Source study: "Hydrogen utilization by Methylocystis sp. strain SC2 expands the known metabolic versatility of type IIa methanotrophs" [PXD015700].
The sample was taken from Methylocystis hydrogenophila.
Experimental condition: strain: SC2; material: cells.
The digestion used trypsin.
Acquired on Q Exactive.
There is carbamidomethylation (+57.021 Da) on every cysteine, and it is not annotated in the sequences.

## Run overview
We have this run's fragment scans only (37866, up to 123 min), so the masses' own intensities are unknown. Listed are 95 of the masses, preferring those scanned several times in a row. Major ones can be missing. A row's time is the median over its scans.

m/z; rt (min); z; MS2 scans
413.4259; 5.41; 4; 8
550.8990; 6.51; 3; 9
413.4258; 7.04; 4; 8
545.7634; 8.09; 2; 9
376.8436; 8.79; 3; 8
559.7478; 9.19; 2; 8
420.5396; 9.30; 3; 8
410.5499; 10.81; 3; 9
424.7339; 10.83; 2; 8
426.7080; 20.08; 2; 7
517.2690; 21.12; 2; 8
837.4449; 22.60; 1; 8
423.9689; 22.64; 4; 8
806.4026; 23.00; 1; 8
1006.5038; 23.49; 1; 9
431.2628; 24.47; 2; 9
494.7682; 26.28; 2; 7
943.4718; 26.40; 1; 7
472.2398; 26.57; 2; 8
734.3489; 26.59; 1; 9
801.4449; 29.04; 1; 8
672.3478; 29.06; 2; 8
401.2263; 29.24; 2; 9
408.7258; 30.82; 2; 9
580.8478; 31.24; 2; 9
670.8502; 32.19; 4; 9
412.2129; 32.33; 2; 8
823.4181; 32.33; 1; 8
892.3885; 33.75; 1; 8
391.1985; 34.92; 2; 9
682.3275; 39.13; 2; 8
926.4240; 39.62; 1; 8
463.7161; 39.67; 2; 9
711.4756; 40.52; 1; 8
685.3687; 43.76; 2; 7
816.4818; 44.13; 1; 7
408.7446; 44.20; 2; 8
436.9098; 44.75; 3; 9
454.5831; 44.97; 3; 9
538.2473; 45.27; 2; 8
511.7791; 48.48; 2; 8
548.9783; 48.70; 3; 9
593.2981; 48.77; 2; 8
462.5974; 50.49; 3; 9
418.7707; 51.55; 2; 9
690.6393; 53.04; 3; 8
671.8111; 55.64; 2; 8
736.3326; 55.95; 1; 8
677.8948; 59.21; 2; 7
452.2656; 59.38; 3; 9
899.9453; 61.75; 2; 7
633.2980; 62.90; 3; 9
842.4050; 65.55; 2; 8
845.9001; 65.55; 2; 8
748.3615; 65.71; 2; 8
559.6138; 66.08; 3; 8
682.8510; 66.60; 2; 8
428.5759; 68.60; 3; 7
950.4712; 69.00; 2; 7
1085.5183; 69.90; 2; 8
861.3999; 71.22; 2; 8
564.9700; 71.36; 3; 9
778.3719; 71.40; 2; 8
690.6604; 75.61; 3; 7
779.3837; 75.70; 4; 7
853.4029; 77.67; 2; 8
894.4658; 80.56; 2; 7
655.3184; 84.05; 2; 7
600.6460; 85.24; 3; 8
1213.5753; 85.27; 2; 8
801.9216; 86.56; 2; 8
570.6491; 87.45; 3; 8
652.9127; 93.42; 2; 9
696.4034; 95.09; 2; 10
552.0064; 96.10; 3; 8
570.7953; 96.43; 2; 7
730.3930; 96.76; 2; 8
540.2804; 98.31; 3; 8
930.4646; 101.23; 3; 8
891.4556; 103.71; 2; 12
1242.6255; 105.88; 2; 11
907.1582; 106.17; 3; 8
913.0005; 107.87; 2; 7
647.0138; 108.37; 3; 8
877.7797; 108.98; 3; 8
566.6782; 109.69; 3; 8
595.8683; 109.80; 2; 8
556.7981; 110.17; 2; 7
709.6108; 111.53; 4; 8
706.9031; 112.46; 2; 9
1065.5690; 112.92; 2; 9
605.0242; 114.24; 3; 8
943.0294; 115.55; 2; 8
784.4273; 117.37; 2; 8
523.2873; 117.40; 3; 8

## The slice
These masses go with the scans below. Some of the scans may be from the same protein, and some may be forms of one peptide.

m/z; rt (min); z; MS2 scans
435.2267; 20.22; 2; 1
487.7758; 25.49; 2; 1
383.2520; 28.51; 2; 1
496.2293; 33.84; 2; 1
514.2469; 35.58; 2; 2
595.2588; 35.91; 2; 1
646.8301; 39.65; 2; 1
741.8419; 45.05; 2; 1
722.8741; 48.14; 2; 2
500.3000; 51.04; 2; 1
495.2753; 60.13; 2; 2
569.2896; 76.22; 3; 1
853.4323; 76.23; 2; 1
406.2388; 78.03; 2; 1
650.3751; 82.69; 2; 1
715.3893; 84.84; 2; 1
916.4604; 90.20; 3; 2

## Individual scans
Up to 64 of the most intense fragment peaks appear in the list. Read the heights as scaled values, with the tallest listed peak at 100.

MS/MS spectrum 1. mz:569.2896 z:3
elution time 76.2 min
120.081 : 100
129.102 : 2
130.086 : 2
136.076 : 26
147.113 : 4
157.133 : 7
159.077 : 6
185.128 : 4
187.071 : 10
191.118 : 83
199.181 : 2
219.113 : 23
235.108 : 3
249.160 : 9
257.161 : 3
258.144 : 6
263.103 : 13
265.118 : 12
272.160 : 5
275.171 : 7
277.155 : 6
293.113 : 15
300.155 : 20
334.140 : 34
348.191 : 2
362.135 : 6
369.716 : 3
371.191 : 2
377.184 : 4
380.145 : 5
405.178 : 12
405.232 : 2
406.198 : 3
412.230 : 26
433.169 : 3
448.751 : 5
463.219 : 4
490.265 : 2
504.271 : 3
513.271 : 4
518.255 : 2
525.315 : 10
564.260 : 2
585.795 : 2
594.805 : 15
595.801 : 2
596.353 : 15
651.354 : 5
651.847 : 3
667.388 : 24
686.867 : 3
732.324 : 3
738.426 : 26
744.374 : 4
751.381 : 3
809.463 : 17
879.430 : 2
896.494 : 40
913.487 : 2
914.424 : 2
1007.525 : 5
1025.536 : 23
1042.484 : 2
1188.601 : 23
What each peak is:
| m/z | ion |
|---|---|
| 147.113 | y1 |
| 275.171 | y2 |
| 412.230 | y3 |
| 525.315 | y4 |
| 596.353 | y5 |
| 667.388 | y6 |
| 738.426 | y7 |
| 369.716 | y7 2+ |
| 809.463 | y8 |
| 405.232 | y8 2+ |
| 896.494 | y9 |
| 448.751 | y9 2+ |
| 1025.536 | y10 |
| 513.271 | y10 2+ |
| 1188.601 | y11 |
| 594.805 | y11 2+ |
| 686.867 | y13 2+ |
| 744.374 | y14 2+ |
| 219.113 | b2 |
| 334.140 | b3 |
| 405.178 | b4 |
| 129.102 | y1-H2O |
| 130.086 | y1-NH3 |
| 257.161 | y2-H2O |
| 258.144 | y2-NH3 |
| 1007.525 | y10-H2O |
| 504.271 | y10-H2O 2+ |
| 585.795 | y11-H2O 2+ |
| 191.118 | a2 |
| 377.184 | a4 |
| 157.133 | internal AI-CO |
| 159.077 | internal SA |
| 185.128 | internal AI |
| 187.071 | internal DA |
| 235.108 | internal FD-CO |
| 249.160 | internal IY-CO |
| 263.103 | internal FD |
| 265.118 | internal YE-CO |
| 277.155 | internal IY |
| 293.113 | internal YE |
| 300.155 | internal DAI |
| 348.191 | internal AIY |
| 362.135 | internal YES-H2O |
| 380.145 | internal YES |
| 406.198 | internal IYE |
| 463.219 | internal DAIY |
| 120.081 | F immonium |
| 136.076 | Y immonium |
First choice: AFDAIYESAAAAIHQK
Probability: 0.99
From: serine-type D-Ala-D-Ala carboxypeptidase (EHO51_06695, A0A3G8M477, Methylocystis rosea)

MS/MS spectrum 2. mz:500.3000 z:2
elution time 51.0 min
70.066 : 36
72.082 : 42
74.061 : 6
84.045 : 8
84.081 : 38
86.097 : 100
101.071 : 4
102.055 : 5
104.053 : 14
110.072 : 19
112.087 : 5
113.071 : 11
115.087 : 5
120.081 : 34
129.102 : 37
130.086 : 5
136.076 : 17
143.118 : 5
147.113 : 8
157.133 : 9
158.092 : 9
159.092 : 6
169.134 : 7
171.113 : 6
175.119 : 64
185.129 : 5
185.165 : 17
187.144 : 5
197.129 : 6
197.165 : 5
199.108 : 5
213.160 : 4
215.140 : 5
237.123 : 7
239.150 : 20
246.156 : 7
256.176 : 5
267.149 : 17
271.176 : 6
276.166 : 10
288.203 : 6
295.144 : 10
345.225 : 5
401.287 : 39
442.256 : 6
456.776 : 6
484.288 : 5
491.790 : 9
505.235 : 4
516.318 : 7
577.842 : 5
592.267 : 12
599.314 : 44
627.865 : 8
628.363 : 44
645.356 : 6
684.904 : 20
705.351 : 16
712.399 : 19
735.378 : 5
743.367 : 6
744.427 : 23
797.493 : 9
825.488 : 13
What each peak is:
| m/z | ion |
|---|---|
| 175.119 | y1 |
| 288.203 | y2 |
| 401.287 | y3 |
| 516.318 | y4 |
| 645.356 | y5 |
| 744.427 | y6 |
| 256.176 | b2 |
| 484.288 | b4 |
| 599.314 | b5 |
| 712.399 | b6 |
| 825.488 | b7 |
| 158.092 | y1-NH3 |
| 271.176 | y2-NH3 |
| 442.256 | y7-NH3 2+ |
| 239.150 | b2-NH3 |
| 797.493 | a7 |
| 491.790 | p-NH3 2+ |
| 72.082 | V immonium |
| 84.045 | E-H2O immonium |
| 86.097 | L/I immonium |
| 102.055 | E immonium |
| 112.087 | R-NH3 immonium |
First choice: VRVEDLIR
Probability: 0.99
From: serine-type D-Ala-D-Ala carboxypeptidase (EHO51_06695, A0A3G8M477, Methylocystis rosea)

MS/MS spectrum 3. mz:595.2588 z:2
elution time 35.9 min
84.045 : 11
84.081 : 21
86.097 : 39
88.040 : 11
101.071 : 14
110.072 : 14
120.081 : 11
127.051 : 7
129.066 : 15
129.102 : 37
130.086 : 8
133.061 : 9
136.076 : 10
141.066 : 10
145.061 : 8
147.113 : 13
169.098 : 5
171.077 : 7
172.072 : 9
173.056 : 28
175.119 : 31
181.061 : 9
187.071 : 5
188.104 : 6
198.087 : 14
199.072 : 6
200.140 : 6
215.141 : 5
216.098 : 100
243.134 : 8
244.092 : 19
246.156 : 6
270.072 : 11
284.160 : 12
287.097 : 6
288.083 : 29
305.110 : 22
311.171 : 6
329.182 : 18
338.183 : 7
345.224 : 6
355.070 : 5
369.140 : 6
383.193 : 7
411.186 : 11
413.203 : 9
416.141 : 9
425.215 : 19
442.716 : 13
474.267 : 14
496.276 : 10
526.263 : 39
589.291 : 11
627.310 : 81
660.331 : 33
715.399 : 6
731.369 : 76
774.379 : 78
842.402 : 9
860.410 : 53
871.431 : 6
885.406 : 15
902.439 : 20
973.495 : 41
What each peak is:
| m/z | ion |
|---|---|
| 175.119 | y1 |
| 338.183 | y2 |
| 425.215 | y3 |
| 526.263 | y4 |
| 627.310 | y5 |
| 774.379 | y6 |
| 902.439 | y7 |
| 173.056 | b2 |
| 288.083 | b3 |
| 416.141 | b4 |
| 885.406 | y7-NH3 |
| 442.716 | y7-H2O 2+ |
| 270.072 | b3-H2O |
| 88.040 | a1 |
| 145.061 | a2 |
| 84.045 | Q-NH3 immonium |
| 101.071 | Q immonium |
| 120.081 | F immonium |
| 136.076 | Y immonium |
First choice: DGDQFTTSYR
Probability: 0.99
From: Pyruvate dehydrogenase E1 component subunit alpha (pdhA, A0ABX6EC69, Methylocystis rosea)

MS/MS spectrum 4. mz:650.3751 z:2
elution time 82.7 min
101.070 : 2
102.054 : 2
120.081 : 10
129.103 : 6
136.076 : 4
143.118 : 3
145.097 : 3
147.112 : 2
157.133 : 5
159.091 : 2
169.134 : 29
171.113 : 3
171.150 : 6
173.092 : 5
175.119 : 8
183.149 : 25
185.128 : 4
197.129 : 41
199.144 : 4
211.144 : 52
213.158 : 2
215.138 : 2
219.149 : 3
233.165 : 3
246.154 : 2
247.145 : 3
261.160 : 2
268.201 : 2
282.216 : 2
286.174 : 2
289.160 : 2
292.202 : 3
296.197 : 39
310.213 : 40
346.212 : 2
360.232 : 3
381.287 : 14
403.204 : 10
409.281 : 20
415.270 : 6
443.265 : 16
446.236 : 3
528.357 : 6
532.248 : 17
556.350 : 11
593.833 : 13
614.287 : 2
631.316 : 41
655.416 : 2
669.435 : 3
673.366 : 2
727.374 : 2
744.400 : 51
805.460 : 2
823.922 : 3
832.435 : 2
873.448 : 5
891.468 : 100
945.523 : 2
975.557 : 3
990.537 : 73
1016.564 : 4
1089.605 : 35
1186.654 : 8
What each peak is:
| m/z | ion |
|---|---|
| 175.119 | y1 |
| 289.160 | y2 |
| 403.204 | y3 |
| 532.248 | y4 |
| 631.316 | y5 |
| 744.400 | y6 |
| 891.468 | y7 |
| 446.236 | y7 2+ |
| 990.537 | y8 |
| 1089.605 | y9 |
| 1186.654 | y10 |
| 593.833 | y10 2+ |
| 211.144 | b2 |
| 310.213 | b3 |
| 409.281 | b4 |
| 556.350 | b5 |
| 669.435 | b6 |
| 614.287 | y5-NH3 |
| 727.374 | y6-NH3 |
| 292.202 | b3-H2O |
| 183.149 | a2 |
| 282.216 | a3 |
| 381.287 | a4 |
| 528.357 | a5 |
| 169.134 | internal PV-CO |
| 171.150 | internal VV-CO |
| 197.129 | internal PV |
| 199.144 | internal VV |
| 213.158 | internal IV |
| 219.149 | internal VF-CO |
| 233.165 | internal FI-CO |
| 247.145 | internal VF |
| 261.160 | internal FI |
| 296.197 | internal PVV |
| 346.212 | internal VVF |
| 443.265 | internal PVVF |
| 655.416 | internal PVVFIV |
| 102.054 | E immonium |
| 120.081 | F immonium |
First choice: LPVVFIVENNR
Probability: 0.99
From: Pyruvate dehydrogenase E1 component subunit alpha (pdhA, A0ABX6EC69, Methylocystis rosea)
Likely also present: LAHILAEGLGVEANLAEAR, charge 3, m/z 649.70; its peaks: b2 185.128, y2 246.154, y6 673.366, b8 805.460, y8 873.448, b10 975.557

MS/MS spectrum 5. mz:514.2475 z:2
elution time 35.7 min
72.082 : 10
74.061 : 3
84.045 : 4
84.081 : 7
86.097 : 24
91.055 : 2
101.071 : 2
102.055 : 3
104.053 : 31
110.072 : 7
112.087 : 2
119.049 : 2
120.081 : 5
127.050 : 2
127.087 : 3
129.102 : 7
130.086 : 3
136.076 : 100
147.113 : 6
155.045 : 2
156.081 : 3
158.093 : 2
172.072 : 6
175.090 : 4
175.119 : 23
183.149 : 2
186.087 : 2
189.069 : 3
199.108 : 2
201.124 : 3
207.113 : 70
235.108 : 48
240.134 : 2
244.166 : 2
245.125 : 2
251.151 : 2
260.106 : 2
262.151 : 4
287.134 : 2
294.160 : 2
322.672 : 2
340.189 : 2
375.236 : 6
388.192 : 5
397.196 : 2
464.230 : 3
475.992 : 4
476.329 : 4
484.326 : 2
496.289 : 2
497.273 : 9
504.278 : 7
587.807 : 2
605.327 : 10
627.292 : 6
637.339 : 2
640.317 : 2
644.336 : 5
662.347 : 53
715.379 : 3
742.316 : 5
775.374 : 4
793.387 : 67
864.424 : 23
What each peak is:
| m/z | ion |
|---|---|
| 175.119 | y1 |
| 262.151 | y2 |
| 375.236 | y3 |
| 504.278 | y4 |
| 605.327 | y5 |
| 662.347 | y6 |
| 793.387 | y7 |
| 397.196 | y7 2+ |
| 864.424 | y8 |
| 235.108 | b2 |
| 158.093 | y1-NH3 |
| 245.125 | y2-NH3 |
| 294.160 | y5-H2O 2+ |
| 644.336 | y6-H2O |
| 322.672 | y6-H2O 2+ |
| 775.374 | y7-H2O |
| 388.192 | y7-H2O 2+ |
| 207.113 | a2 |
| 189.069 | internal MG |
| 201.124 | internal IS |
| 260.106 | internal AMG |
| 74.061 | T immonium |
| 84.045 | E-H2O immonium |
| 86.097 | L/I immonium |
| 102.055 | E immonium |
| 104.053 | M immonium |
| 112.087 | R-NH3 immonium |
| 136.076 | Y immonium |
First choice: YAMGTEISR
Probability: 0.99
From: Pyruvate dehydrogenase E1 component subunit alpha (pdhA, A0ABX6EC69, Methylocystis rosea)

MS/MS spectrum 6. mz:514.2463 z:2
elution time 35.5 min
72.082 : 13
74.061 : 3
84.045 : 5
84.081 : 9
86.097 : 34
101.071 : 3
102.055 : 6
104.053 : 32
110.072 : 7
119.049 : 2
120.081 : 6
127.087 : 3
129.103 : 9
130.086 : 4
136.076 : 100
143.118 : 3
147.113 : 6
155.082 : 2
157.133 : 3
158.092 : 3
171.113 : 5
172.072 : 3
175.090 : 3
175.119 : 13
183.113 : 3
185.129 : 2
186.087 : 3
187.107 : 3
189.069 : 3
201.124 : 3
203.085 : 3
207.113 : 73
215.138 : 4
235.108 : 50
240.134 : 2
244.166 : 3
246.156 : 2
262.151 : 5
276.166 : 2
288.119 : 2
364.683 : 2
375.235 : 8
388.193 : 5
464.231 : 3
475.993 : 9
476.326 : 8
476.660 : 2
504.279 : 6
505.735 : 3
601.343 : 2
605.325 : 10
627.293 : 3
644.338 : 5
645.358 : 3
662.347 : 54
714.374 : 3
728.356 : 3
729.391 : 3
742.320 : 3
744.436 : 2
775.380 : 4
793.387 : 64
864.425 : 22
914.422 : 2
Same precursor as scan 5 and at about the same time. Recurring here: that scan's y1, y2, y3, y4, y5, y6, y7 and y8.
What each peak is:
| m/z | ion |
|---|---|
| 175.119 | y1 |
| 262.151 | y2 |
| 375.235 | y3 |
| 504.279 | y4 |
| 605.325 | y5 |
| 662.347 | y6 |
| 793.387 | y7 |
| 864.425 | y8 |
| 235.108 | b2 |
| 158.092 | y1-NH3 |
| 644.338 | y6-H2O |
| 775.380 | y7-H2O |
| 388.193 | y7-H2O 2+ |
| 207.113 | a2 |
| 505.735 | p-NH3 2+ |
| 175.090 | internal AM-CO |
| 183.113 | internal IS-H2O |
| 189.069 | internal MG |
| 201.124 | internal IS |
| 203.085 | internal AM |
| 288.119 | internal GTE |
| 74.061 | T immonium |
| 84.045 | E-H2O immonium |
| 86.097 | L/I immonium |
| 102.055 | E immonium |
| 104.053 | M immonium |
| 136.076 | Y immonium |
First choice: YAMGTEISR
Probability: 0.99
From: Pyruvate dehydrogenase E1 component subunit alpha (pdhA, A0ABX6EC69, Methylocystis rosea)

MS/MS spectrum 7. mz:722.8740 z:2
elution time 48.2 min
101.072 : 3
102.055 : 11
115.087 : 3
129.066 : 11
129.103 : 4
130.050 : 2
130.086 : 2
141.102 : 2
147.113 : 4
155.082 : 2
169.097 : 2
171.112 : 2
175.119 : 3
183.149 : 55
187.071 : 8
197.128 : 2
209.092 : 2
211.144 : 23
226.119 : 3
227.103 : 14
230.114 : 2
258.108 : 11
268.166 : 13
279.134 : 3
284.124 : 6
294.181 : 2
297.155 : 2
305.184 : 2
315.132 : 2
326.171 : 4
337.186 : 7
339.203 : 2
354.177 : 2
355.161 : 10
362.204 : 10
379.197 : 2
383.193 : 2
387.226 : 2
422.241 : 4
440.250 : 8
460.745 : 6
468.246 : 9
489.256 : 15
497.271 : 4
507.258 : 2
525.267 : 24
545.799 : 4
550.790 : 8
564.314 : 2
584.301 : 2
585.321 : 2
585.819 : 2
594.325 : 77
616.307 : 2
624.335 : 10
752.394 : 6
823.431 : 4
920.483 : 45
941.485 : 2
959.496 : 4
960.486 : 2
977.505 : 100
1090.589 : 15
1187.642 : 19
What each peak is:
| m/z | ion |
|---|---|
| 147.113 | y1 |
| 305.184 | y3 |
| 362.204 | y4 |
| 624.335 | y6 |
| 752.394 | y7 |
| 823.431 | y8 |
| 460.745 | y9 2+ |
| 977.505 | y10 |
| 489.256 | y10 2+ |
| 1090.589 | y11 |
| 545.799 | y11 2+ |
| 1187.642 | y12 |
| 594.325 | y12 2+ |
| 129.066 | b2 |
| 258.108 | b3 |
| 355.161 | b4 |
| 468.246 | b5 |
| 525.267 | b6 |
| 920.483 | b10 |
| 129.103 | y1-H2O |
| 130.086 | y1-NH3 |
| 959.496 | y10-H2O |
| 960.486 | y10-NH3 |
| 585.321 | y12-H2O 2+ |
| 507.258 | b6-H2O |
| 101.072 | a2 |
| 230.114 | a3 |
| 440.250 | a5 |
| 497.271 | a6 |
| 141.102 | internal PA-CO |
| 155.082 | internal GP |
| 169.097 | internal PA |
| 171.112 | internal IG |
| 183.149 | internal PI-CO |
| 187.071 | internal GE |
| 209.092 | internal EP-H2O |
| 211.144 | internal PI |
| 226.119 | internal GPA |
| 227.103 | internal EP |
| 268.166 | internal PIG |
| 284.124 | internal GEP |
| 297.155 | internal PAQ |
| 339.203 | internal IGPA |
| 354.177 | internal GPAQ |
| 564.314 | internal PIGPAQ |
| 616.307 | internal PAQVYG |
| 102.055 | E immonium |
| 585.819 | y12-H2O 2+ isotope |
First choice: AGEPIGPAQVYGGTK
Probability: 0.99
From: serine-type D-Ala-D-Ala carboxypeptidase (EHO51_06695, A0A3G8M477, Methylocystis rosea)

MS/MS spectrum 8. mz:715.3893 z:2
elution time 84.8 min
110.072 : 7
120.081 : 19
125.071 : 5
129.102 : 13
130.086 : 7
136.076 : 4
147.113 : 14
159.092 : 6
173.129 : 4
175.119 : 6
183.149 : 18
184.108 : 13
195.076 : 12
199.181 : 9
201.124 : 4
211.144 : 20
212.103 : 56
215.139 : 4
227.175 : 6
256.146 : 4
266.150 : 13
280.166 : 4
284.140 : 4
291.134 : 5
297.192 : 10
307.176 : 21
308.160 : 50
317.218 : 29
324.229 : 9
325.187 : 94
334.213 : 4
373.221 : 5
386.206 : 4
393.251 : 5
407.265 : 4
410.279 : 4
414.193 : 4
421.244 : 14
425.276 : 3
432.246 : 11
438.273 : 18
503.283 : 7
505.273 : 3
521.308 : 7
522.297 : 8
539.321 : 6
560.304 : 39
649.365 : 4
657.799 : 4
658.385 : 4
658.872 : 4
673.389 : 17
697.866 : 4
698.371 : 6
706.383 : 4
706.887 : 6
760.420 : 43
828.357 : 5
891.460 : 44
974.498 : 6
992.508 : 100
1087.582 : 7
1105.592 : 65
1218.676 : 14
What each peak is:
| m/z | ion |
|---|---|
| 147.113 | y1 |
| 317.218 | y3 |
| 432.246 | y4 |
| 503.283 | y5 |
| 560.304 | y6 |
| 673.389 | y7 |
| 760.420 | y8 |
| 891.460 | y9 |
| 992.508 | y10 |
| 1105.592 | y11 |
| 1218.676 | y12 |
| 212.103 | b2 |
| 325.187 | b3 |
| 438.273 | b4 |
| 539.321 | b5 |
| 129.102 | y1-H2O |
| 130.086 | y1-NH3 |
| 974.498 | y10-H2O |
| 1087.582 | y11-H2O |
| 649.365 | y13-H2O 2+ |
| 195.076 | b2-NH3 |
| 307.176 | b3-H2O |
| 308.160 | b3-NH3 |
| 421.244 | b4-NH3 |
| 521.308 | b5-H2O |
| 522.297 | b5-NH3 |
| 184.108 | a2 |
| 297.192 | a3 |
| 410.279 | a4 |
| 706.383 | p-H2O 2+ |
| 173.129 | internal SI-CO |
| 183.149 | internal PL-CO |
| 199.181 | internal LL-CO |
| 201.124 | internal SI |
| 211.144 | internal PL |
| 215.139 | internal LT |
| 227.175 | internal LL |
| 324.229 | internal PLL |
| 425.276 | internal PLLT |
| 706.887 | p-H2O 2+ isotope |
First choice: NPLLTMSIGADGLK
Probability: 0.99
From: serine-type D-Ala-D-Ala carboxypeptidase (EHO51_06695, A0A3G8M477, Methylocystis rosea)

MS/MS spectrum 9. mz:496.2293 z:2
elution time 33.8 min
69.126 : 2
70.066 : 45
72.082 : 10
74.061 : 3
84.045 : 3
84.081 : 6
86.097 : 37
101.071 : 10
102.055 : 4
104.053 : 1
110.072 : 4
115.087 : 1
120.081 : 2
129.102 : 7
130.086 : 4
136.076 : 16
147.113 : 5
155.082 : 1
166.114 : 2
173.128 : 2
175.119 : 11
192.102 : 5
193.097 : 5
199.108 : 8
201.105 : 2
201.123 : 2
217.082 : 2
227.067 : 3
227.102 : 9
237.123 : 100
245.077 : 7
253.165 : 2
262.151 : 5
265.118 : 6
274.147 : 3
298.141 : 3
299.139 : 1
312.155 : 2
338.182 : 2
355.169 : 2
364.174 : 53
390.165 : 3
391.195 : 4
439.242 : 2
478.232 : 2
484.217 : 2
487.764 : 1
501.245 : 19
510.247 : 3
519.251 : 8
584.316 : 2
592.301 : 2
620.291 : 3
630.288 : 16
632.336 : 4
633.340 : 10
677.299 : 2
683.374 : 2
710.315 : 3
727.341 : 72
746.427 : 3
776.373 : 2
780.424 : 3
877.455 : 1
What each peak is:
| m/z | ion |
|---|---|
| 175.119 | y1 |
| 338.182 | y2 |
| 501.245 | y3 |
| 630.288 | y4 |
| 727.341 | y5 |
| 364.174 | y5 2+ |
| 265.118 | b2 |
| 484.217 | y3-NH3 |
| 710.315 | y5-NH3 |
| 355.169 | y5-H2O 2+ |
| 74.061 | a1 |
| 237.123 | a2 |
| 199.108 | internal PE-CO |
| 227.102 | internal PE |
| 390.165 | internal YPE |
| 70.066 | P immonium |
| 84.045 | E-H2O immonium |
| 102.055 | E immonium |
| 136.076 | Y immonium |
First choice: TYPEYYR
Probability: 0.98
From: serine-type D-Ala-D-Ala carboxypeptidase (EHO51_06695, A0A3G8M477, Methylocystis rosea)

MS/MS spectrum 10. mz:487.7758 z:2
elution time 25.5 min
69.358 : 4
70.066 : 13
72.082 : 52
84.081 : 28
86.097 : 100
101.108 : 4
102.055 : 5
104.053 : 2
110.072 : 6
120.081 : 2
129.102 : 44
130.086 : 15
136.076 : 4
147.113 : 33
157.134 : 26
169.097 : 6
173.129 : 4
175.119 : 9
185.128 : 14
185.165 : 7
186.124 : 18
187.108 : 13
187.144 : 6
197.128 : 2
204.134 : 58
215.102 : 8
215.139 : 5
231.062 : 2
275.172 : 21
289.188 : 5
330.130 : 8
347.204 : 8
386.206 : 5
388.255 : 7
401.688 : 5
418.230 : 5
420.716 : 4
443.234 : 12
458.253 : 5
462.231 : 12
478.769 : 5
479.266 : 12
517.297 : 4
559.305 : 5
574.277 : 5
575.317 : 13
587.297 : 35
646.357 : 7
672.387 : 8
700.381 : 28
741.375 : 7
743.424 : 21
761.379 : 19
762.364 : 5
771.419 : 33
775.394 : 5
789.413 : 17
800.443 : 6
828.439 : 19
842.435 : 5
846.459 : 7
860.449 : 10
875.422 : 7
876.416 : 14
What each peak is:
| m/z | ion |
|---|---|
| 147.113 | y1 |
| 204.134 | y2 |
| 275.172 | y3 |
| 388.255 | y4 |
| 517.297 | y5 |
| 458.253 | b4 |
| 587.297 | b5 |
| 700.381 | b6 |
| 771.419 | b7 |
| 828.439 | b8 |
| 129.102 | y1-H2O |
| 130.086 | y1-NH3 |
| 186.124 | y2-H2O |
| 187.108 | y2-NH3 |
| 559.305 | a5 |
| 672.387 | a6 |
| 743.424 | a7 |
| 800.443 | a8 |
| 478.769 | p-H2O 2+ |
| 479.266 | p-NH3 2+ |
| 157.134 | internal LA-CO |
| 185.128 | internal LA |
| 72.082 | V immonium |
| 84.081 | K-NH3 immonium |
| 86.097 | L/I immonium |
| 101.108 | K immonium |
| 102.055 | E immonium |
| 104.053 | M immonium |
First choice: RVMAELAGK
Probability: 0.99
From: Pyruvate dehydrogenase E1 component subunit alpha (pdhA, A0ABX6EC69, Methylocystis rosea)

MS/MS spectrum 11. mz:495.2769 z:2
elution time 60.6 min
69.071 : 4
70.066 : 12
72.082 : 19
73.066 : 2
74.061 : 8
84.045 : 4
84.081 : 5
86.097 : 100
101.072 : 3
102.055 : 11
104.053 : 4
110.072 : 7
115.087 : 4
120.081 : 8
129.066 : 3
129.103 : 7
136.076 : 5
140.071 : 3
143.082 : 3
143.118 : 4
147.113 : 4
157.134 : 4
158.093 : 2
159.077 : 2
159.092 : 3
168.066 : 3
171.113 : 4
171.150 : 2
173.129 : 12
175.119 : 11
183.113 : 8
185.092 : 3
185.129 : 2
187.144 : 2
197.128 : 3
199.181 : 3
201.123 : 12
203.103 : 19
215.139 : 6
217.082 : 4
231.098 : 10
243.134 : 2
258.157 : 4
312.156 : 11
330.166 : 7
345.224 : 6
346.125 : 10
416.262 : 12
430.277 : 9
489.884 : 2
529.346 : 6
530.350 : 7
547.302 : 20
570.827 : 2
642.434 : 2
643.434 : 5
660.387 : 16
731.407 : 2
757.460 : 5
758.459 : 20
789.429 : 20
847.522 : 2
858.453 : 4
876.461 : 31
What each peak is:
| m/z | ion |
|---|---|
| 175.119 | y1 |
| 345.224 | y3 |
| 416.262 | y4 |
| 547.302 | y5 |
| 660.387 | y6 |
| 789.429 | y7 |
| 876.461 | y8 |
| 201.123 | b2 |
| 330.166 | b3 |
| 158.093 | y1-NH3 |
| 858.453 | y8-H2O |
| 183.113 | b2-H2O |
| 312.156 | b3-H2O |
| 173.129 | a2 |
| 101.072 | internal AG-CO |
| 129.066 | internal AG |
| 143.118 | internal GL-CO |
| 171.113 | internal GL |
| 215.139 | internal EL-CO |
| 217.082 | internal SE |
| 243.134 | internal EL |
| 84.045 | E-H2O immonium |
| 86.097 | L/I immonium |
| 102.055 | E immonium |
| 104.053 | M immonium |
First choice: ISELMAGLR
Probability: 0.99
From: histidine kinase (F7D13_03815, A0ABX6EGY3, Methylocystis rosea)

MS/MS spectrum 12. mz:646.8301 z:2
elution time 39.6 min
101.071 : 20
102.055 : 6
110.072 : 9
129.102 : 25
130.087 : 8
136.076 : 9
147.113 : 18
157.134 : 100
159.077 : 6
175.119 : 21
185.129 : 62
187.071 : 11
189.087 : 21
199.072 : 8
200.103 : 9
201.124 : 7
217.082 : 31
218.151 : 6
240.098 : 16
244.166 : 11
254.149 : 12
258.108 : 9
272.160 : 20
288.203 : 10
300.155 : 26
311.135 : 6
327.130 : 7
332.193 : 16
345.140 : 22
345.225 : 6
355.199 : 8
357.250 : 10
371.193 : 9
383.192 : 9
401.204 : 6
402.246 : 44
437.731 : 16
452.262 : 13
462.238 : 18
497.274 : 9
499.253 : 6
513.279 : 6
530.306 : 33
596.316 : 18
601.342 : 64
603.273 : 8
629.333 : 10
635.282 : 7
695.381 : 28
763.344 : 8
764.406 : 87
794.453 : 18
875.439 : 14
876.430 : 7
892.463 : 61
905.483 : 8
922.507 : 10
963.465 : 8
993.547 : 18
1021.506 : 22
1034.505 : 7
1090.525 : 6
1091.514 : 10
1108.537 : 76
What each peak is:
| m/z | ion |
|---|---|
| 175.119 | y1 |
| 288.203 | y2 |
| 345.225 | y3 |
| 402.246 | y4 |
| 530.306 | y5 |
| 601.342 | y6 |
| 764.406 | y7 |
| 892.463 | y8 |
| 1021.506 | y9 |
| 1108.537 | y10 |
| 185.129 | b2 |
| 272.160 | b3 |
| 401.204 | b4 |
| 513.279 | y5-NH3 |
| 875.439 | y8-NH3 |
| 1090.525 | y10-H2O |
| 1091.514 | y10-NH3 |
| 254.149 | b3-H2O |
| 383.192 | b4-H2O |
| 157.134 | a2 |
| 244.166 | a3 |
| 189.087 | internal SE-CO |
| 199.072 | internal SE-H2O |
| 200.103 | internal AQ |
| 201.124 | internal LS |
| 217.082 | internal SE |
| 240.098 | internal EQ-H2O |
| 258.108 | internal EQ |
| 327.130 | internal SEQ-H2O |
| 345.140 | internal SEQ |
| 101.071 | Q immonium |
| 102.055 | E immonium |
| 136.076 | Y immonium |
First choice: ALSEQYAQGGLR
Probability: 0.99
From: histidine kinase (F7D13_03815, A0ABX6EGY3, Methylocystis rosea)

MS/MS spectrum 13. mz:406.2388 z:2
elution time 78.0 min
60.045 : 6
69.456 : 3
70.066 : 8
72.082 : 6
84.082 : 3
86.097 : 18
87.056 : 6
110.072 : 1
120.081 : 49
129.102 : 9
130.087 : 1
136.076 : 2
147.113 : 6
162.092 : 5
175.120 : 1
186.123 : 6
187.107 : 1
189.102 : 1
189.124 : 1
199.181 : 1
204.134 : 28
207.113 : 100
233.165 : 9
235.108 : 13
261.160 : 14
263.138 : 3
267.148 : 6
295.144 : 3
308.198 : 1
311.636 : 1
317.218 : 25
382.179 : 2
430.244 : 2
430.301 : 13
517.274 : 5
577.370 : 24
What each peak is:
| m/z | ion |
|---|---|
| 147.113 | y1 |
| 204.134 | y2 |
| 317.218 | y3 |
| 430.301 | y4 |
| 577.370 | y5 |
| 235.108 | b2 |
| 382.179 | b3 |
| 129.102 | y1-H2O |
| 130.087 | y1-NH3 |
| 186.123 | y2-H2O |
| 187.107 | y2-NH3 |
| 60.045 | a1 |
| 207.113 | a2 |
| 233.165 | internal FL-CO |
| 261.160 | internal FL |
| 267.148 | internal FF-CO |
| 295.144 | internal FF |
| 84.082 | K-NH3 immonium |
| 86.097 | L/I immonium |
| 120.081 | F immonium |
First choice: SFFLIGK
Probability: 0.99
From: HAMP domain-containing protein (F7D13_04335, A0ABX6EEU6, Methylocystis rosea)

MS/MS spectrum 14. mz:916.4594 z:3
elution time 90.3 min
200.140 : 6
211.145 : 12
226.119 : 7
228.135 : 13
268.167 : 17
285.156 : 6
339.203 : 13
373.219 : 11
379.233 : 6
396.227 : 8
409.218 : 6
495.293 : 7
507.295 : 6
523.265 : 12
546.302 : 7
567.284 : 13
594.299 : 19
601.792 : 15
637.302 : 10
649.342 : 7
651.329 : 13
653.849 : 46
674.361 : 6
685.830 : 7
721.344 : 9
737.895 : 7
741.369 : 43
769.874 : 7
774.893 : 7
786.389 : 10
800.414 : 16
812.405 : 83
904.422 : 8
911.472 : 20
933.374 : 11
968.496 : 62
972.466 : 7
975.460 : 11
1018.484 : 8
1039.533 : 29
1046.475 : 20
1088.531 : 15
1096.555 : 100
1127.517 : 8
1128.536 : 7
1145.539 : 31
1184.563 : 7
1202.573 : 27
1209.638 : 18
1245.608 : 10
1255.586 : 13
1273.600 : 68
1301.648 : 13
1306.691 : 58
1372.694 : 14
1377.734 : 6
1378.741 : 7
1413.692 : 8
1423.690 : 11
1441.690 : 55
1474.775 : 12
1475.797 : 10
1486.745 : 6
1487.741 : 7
What each peak is:
| m/z | ion |
|---|---|
| 409.218 | y3 |
| 523.265 | y4 |
| 594.299 | y5 |
| 741.369 | y6 |
| 812.405 | y7 |
| 911.472 | y8 |
| 968.496 | y9 |
| 1039.533 | y10 |
| 1096.555 | y11 |
| 1209.638 | y12 |
| 1306.691 | y13 |
| 653.849 | y13 2+ |
| 1377.734 | y14 |
| 1474.775 | y15 |
| 737.895 | y15 2+ |
| 1046.475 | b10 |
| 1145.539 | b11 |
| 1202.573 | b12 |
| 1273.600 | b13 |
| 637.302 | b13 2+ |
| 685.830 | b14 2+ |
| 1441.690 | b15 |
| 721.344 | b15 2+ |
| 769.874 | b16 2+ |
| 1127.517 | b11-H2O |
| 1184.563 | b12-H2O |
| 1255.586 | b13-H2O |
| 1423.690 | b15-H2O |
| 1245.608 | a13 |
| 1413.692 | a15 |
| 211.145 | internal PI |
| 226.119 | internal GAP |
| 228.135 | internal VGA |
| 268.167 | internal PIG |
| 285.156 | internal GAGV |
| 339.203 | internal APIG |
| 379.233 | internal PAPI |
| 396.227 | internal PIGAG |
| 495.293 | internal PIGAGV |
| 507.295 | internal PAPIGA |
| 1378.741 | y14 isotope |
First choice: EANFYGGHGIVGAPAPIGAGVAFANAYR
Probability: 0.99
From: Pyruvate dehydrogenase E1 component subunit alpha (pdhA, A0ABX6EC69, Methylocystis rosea)

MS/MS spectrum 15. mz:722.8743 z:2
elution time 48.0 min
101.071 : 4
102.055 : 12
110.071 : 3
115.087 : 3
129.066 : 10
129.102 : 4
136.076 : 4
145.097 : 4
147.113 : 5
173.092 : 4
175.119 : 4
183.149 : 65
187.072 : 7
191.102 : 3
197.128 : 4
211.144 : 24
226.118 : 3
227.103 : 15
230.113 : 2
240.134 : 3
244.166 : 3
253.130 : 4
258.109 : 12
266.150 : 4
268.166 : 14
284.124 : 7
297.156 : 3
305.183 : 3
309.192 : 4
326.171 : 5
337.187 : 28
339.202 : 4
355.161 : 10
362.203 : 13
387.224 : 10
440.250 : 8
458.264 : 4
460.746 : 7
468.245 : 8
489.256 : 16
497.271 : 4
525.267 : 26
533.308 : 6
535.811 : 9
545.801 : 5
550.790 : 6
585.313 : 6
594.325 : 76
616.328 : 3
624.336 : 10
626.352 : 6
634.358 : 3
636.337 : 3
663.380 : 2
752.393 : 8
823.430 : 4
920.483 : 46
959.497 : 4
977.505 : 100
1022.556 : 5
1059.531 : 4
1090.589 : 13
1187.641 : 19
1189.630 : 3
The same precursor as scan 7 and at about the same time. The peaks in common include scan 7's y8, y9 2+, y10, y10 2+, y11, y11 2+, y12 and y12 2+.
What each peak is:
| m/z | ion |
|---|---|
| 147.113 | y1 |
| 305.183 | y3 |
| 362.203 | y4 |
| 624.336 | y6 |
| 752.393 | y7 |
| 823.430 | y8 |
| 460.746 | y9 2+ |
| 977.505 | y10 |
| 489.256 | y10 2+ |
| 1090.589 | y11 |
| 545.801 | y11 2+ |
| 1187.641 | y12 |
| 594.325 | y12 2+ |
| 129.066 | b2 |
| 258.109 | b3 |
| 355.161 | b4 |
| 468.245 | b5 |
| 525.267 | b6 |
| 920.483 | b10 |
| 129.102 | y1-H2O |
| 959.497 | y10-H2O |
| 585.313 | y12-H2O 2+ |
| 101.071 | a2 |
| 230.113 | a3 |
| 440.250 | a5 |
| 497.271 | a6 |
| 183.149 | internal PI-CO |
| 187.072 | internal GE |
| 211.144 | internal PI |
| 226.118 | internal GPA |
| 227.103 | internal EP |
| 268.166 | internal PIG |
| 284.124 | internal GEP |
| 297.156 | internal PAQ |
| 339.202 | internal IGPA |
| 102.055 | E immonium |
| 136.076 | Y immonium |
First choice: AGEPIGPAQVYGGTK
Probability: 0.99
From: serine-type D-Ala-D-Ala carboxypeptidase (EHO51_06695, A0A3G8M477, Methylocystis rosea)

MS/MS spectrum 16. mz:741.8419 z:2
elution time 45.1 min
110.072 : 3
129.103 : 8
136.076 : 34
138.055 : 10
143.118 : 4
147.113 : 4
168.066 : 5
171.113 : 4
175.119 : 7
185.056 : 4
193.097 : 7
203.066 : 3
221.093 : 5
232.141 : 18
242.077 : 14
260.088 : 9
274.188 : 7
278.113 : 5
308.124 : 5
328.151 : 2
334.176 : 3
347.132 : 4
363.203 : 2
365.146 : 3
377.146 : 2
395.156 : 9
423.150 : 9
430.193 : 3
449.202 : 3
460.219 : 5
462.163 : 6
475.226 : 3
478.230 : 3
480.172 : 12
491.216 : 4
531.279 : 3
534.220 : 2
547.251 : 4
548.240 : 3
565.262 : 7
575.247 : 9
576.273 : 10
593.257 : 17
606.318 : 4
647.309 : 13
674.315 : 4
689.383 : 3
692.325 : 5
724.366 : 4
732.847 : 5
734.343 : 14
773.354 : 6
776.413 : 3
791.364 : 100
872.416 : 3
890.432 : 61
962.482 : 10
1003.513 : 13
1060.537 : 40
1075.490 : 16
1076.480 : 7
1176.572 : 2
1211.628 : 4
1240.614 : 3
What each peak is:
| m/z | ion |
|---|---|
| 175.119 | y1 |
| 232.141 | y2 |
| 475.226 | y4 |
| 576.273 | y5 |
| 647.309 | y6 |
| 734.343 | y7 |
| 791.364 | y8 |
| 890.432 | y9 |
| 1003.513 | y10 |
| 1060.537 | y11 |
| 203.066 | b2 |
| 260.088 | b3 |
| 423.150 | b4 |
| 480.172 | b5 |
| 593.257 | b6 |
| 692.325 | b7 |
| 773.354 | y8-H2O |
| 872.416 | y9-H2O |
| 185.056 | b2-H2O |
| 242.077 | b3-H2O |
| 462.163 | b5-H2O |
| 575.247 | b6-H2O |
| 674.315 | b7-H2O |
| 395.156 | a4 |
| 565.262 | a6 |
| 143.118 | internal GL-CO |
| 171.113 | internal GL |
| 193.097 | internal GY-CO |
| 221.093 | internal GY |
| 278.113 | internal GYG |
| 308.124 | internal SGY |
| 334.176 | internal YGL |
| 365.146 | internal SGYG |
| 136.076 | Y immonium |
First choice: DSGYGLVGSATQDGR
Probability: 0.99
From: serine-type D-Ala-D-Ala carboxypeptidase (EHO51_06695, A0A3G8M477, Methylocystis rosea)

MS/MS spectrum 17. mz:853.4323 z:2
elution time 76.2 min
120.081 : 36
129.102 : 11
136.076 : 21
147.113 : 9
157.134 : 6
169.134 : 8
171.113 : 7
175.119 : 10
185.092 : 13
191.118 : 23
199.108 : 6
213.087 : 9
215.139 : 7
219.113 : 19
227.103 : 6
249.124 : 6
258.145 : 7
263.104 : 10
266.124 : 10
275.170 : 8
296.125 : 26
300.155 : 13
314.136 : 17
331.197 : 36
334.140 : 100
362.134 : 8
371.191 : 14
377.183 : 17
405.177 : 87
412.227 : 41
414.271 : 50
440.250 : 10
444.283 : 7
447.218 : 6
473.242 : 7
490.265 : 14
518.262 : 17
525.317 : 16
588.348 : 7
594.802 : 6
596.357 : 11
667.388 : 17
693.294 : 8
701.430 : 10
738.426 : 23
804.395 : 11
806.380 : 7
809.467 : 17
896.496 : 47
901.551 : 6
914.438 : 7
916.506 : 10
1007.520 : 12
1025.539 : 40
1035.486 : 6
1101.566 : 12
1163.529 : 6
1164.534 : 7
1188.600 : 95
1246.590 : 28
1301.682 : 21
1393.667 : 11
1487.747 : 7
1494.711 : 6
Same neutral mass as scan 1, in a different charge state and at about the same time. Recurring here: that scan's y5, y6, y7, y8, y9, y10, y11 and y11 2+.
What each peak is:
| m/z | ion |
|---|---|
| 147.113 | y1 |
| 275.170 | y2 |
| 412.227 | y3 |
| 525.317 | y4 |
| 596.357 | y5 |
| 667.388 | y6 |
| 738.426 | y7 |
| 809.467 | y8 |
| 896.496 | y9 |
| 1025.539 | y10 |
| 1188.600 | y11 |
| 594.802 | y11 2+ |
| 1301.682 | y12 |
| 1487.747 | y14 |
| 219.113 | b2 |
| 334.140 | b3 |
| 405.177 | b4 |
| 518.262 | b5 |
| 129.102 | y1-H2O |
| 258.145 | y2-NH3 |
| 1007.520 | y10-H2O |
| 1163.529 | b12-H2O |
| 191.118 | a2 |
| 377.183 | a4 |
| 490.265 | a5 |
| 263.104 | internal FD |
| 266.124 | internal HQ |
| 300.155 | internal DAI |
| 120.081 | F immonium |
| 136.076 | Y immonium |
| 1164.534 | b12-H2O isotope |
First choice: AFDAIYESAAAAIHQK
Probability: 0.99
From: serine-type D-Ala-D-Ala carboxypeptidase (EHO51_06695, A0A3G8M477, Methylocystis rosea)

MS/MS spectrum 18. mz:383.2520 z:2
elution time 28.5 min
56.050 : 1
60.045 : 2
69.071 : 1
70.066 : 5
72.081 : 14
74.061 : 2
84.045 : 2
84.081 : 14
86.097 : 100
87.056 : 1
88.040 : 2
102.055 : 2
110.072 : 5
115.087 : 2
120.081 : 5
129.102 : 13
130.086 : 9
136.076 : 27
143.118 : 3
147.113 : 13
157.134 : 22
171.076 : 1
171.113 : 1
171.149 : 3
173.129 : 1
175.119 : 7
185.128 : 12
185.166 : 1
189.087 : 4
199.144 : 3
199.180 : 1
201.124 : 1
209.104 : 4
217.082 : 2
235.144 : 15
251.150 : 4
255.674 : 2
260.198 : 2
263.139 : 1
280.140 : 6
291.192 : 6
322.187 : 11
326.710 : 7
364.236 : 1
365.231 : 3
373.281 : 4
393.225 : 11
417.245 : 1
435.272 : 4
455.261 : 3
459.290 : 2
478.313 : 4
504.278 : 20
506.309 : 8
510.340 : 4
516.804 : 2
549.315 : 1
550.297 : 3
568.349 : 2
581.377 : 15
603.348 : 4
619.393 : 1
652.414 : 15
What each peak is:
| m/z | ion |
|---|---|
| 147.113 | y1 |
| 260.198 | y2 |
| 373.281 | y3 |
| 510.340 | y4 |
| 255.674 | y4 2+ |
| 581.377 | y5 |
| 291.192 | y5 2+ |
| 652.414 | y6 |
| 326.710 | y6 2+ |
| 185.128 | b2 |
| 393.225 | b4 |
| 506.309 | b5 |
| 619.393 | b6 |
| 129.102 | y1-H2O |
| 130.086 | y1-NH3 |
| 157.134 | a2 |
| 365.231 | a4 |
| 478.313 | a5 |
| 209.104 | internal AH |
| 251.150 | internal HI |
| 280.140 | internal AAH |
| 322.187 | internal AHI |
| 364.236 | internal HII |
| 435.272 | internal AHII |
| 84.081 | K-NH3 immonium |
| 86.097 | L/I immonium |
| 110.072 | H immonium |
First choice: LAAHIIK
Probability: 0.99
From: a variant or close relative of serine-type D-Ala-D-Ala carboxypeptidase (EHO51_06695, A0A3G8M477, Methylocystis rosea)

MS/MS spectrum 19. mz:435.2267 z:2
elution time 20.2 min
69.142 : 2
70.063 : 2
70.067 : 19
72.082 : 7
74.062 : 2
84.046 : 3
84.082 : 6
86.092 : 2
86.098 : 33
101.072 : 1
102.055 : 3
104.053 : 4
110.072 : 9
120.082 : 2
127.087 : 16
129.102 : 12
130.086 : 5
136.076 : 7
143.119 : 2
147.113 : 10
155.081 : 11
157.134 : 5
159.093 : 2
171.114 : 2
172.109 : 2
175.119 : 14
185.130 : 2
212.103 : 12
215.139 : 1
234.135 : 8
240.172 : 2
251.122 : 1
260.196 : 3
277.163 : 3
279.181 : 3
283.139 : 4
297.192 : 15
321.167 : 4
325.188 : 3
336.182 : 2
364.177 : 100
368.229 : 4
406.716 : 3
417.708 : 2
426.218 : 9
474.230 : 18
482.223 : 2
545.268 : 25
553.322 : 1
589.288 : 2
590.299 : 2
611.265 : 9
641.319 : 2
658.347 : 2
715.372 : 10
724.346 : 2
What each peak is:
| m/z | ion |
|---|---|
| 175.119 | y1 |
| 474.230 | y4 |
| 545.268 | y5 |
| 658.347 | y6 |
| 715.372 | y7 |
| 406.716 | y8 2+ |
| 155.081 | b2 |
| 212.103 | b3 |
| 325.188 | b4 |
| 641.319 | y6-NH3 |
| 321.167 | y6-NH3 2+ |
| 127.087 | a2 |
| 297.192 | a4 |
| 426.218 | p-H2O 2+ |
| 143.119 | internal GI-CO |
| 157.134 | internal IA-CO |
| 171.114 | internal GI |
| 185.130 | internal IA |
| 70.067 | P immonium |
| 86.098 | L/I immonium |
First choice: GPGIAPSDR
Probability: 0.99
From: histidine kinase (F7D13_03815, A0ABX6EGY3, Methylocystis rosea)

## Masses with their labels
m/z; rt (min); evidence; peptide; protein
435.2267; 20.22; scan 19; GPGIAPSDR; histidine kinase (A0ABX6EGY3)
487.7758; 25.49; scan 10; RVMAELAGK; pdhA
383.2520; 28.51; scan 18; LAAHIIK; a variant or close relative of serine-type D-Ala-D-Ala carboxypeptidase (A0A3G8M477)
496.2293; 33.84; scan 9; TYPEYYR; serine-type D-Ala-D-Ala carboxypeptidase (A0A3G8M477)
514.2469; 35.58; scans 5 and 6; YAMGTEISR; pdhA
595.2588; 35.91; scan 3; DGDQFTTSYR; pdhA
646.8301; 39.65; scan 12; ALSEQYAQGGLR; histidine kinase (A0ABX6EGY3)
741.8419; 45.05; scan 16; DSGYGLVGSATQDGR; serine-type D-Ala-D-Ala carboxypeptidase (A0A3G8M477)
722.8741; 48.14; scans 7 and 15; AGEPIGPAQVYGGTK; serine-type D-Ala-D-Ala carboxypeptidase (A0A3G8M477)
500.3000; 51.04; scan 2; VRVEDLIR; serine-type D-Ala-D-Ala carboxypeptidase (A0A3G8M477)
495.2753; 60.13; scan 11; ISELMAGLR; histidine kinase (A0ABX6EGY3)
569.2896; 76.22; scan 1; AFDAIYESAAAAIHQK; serine-type D-Ala-D-Ala carboxypeptidase (A0A3G8M477)
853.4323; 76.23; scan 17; AFDAIYESAAAAIHQK; serine-type D-Ala-D-Ala carboxypeptidase (A0A3G8M477)
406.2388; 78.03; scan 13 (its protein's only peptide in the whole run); SFFLIGK; HAMP domain-containing protein (A0ABX6EEU6) (rests on one peptide)
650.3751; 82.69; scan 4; LPVVFIVENNR; pdhA
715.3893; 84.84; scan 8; NPLLTMSIGADGLK; serine-type D-Ala-D-Ala carboxypeptidase (A0A3G8M477)
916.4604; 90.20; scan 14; EANFYGGHGIVGAPAPIGAGVAFANAYR; pdhA

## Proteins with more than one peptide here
- Scans 1, 2, 7, 8, 9, 15, 16, 17 and 18: 7 peptides of serine-type D-Ala-D-Ala carboxypeptidase (EHO51_06695, A0A3G8M477, Methylocystis rosea) or of its close relatives.
- Scans 3, 4, 5, 6, 10 and 14: 5 peptides of Pyruvate dehydrogenase E1 component subunit alpha (pdhA, A0ABX6EC69, Methylocystis rosea). These scans cover residues 72-81, 95-103, 121-148 and 180-199 of its 334 residues.
- Scans 11, 12 and 19: 3 peptides of histidine kinase (F7D13_03815, A0ABX6EGY3, Methylocystis rosea). These scans cover residues 56-67, 230-238 and 394-402 of its 470 residues.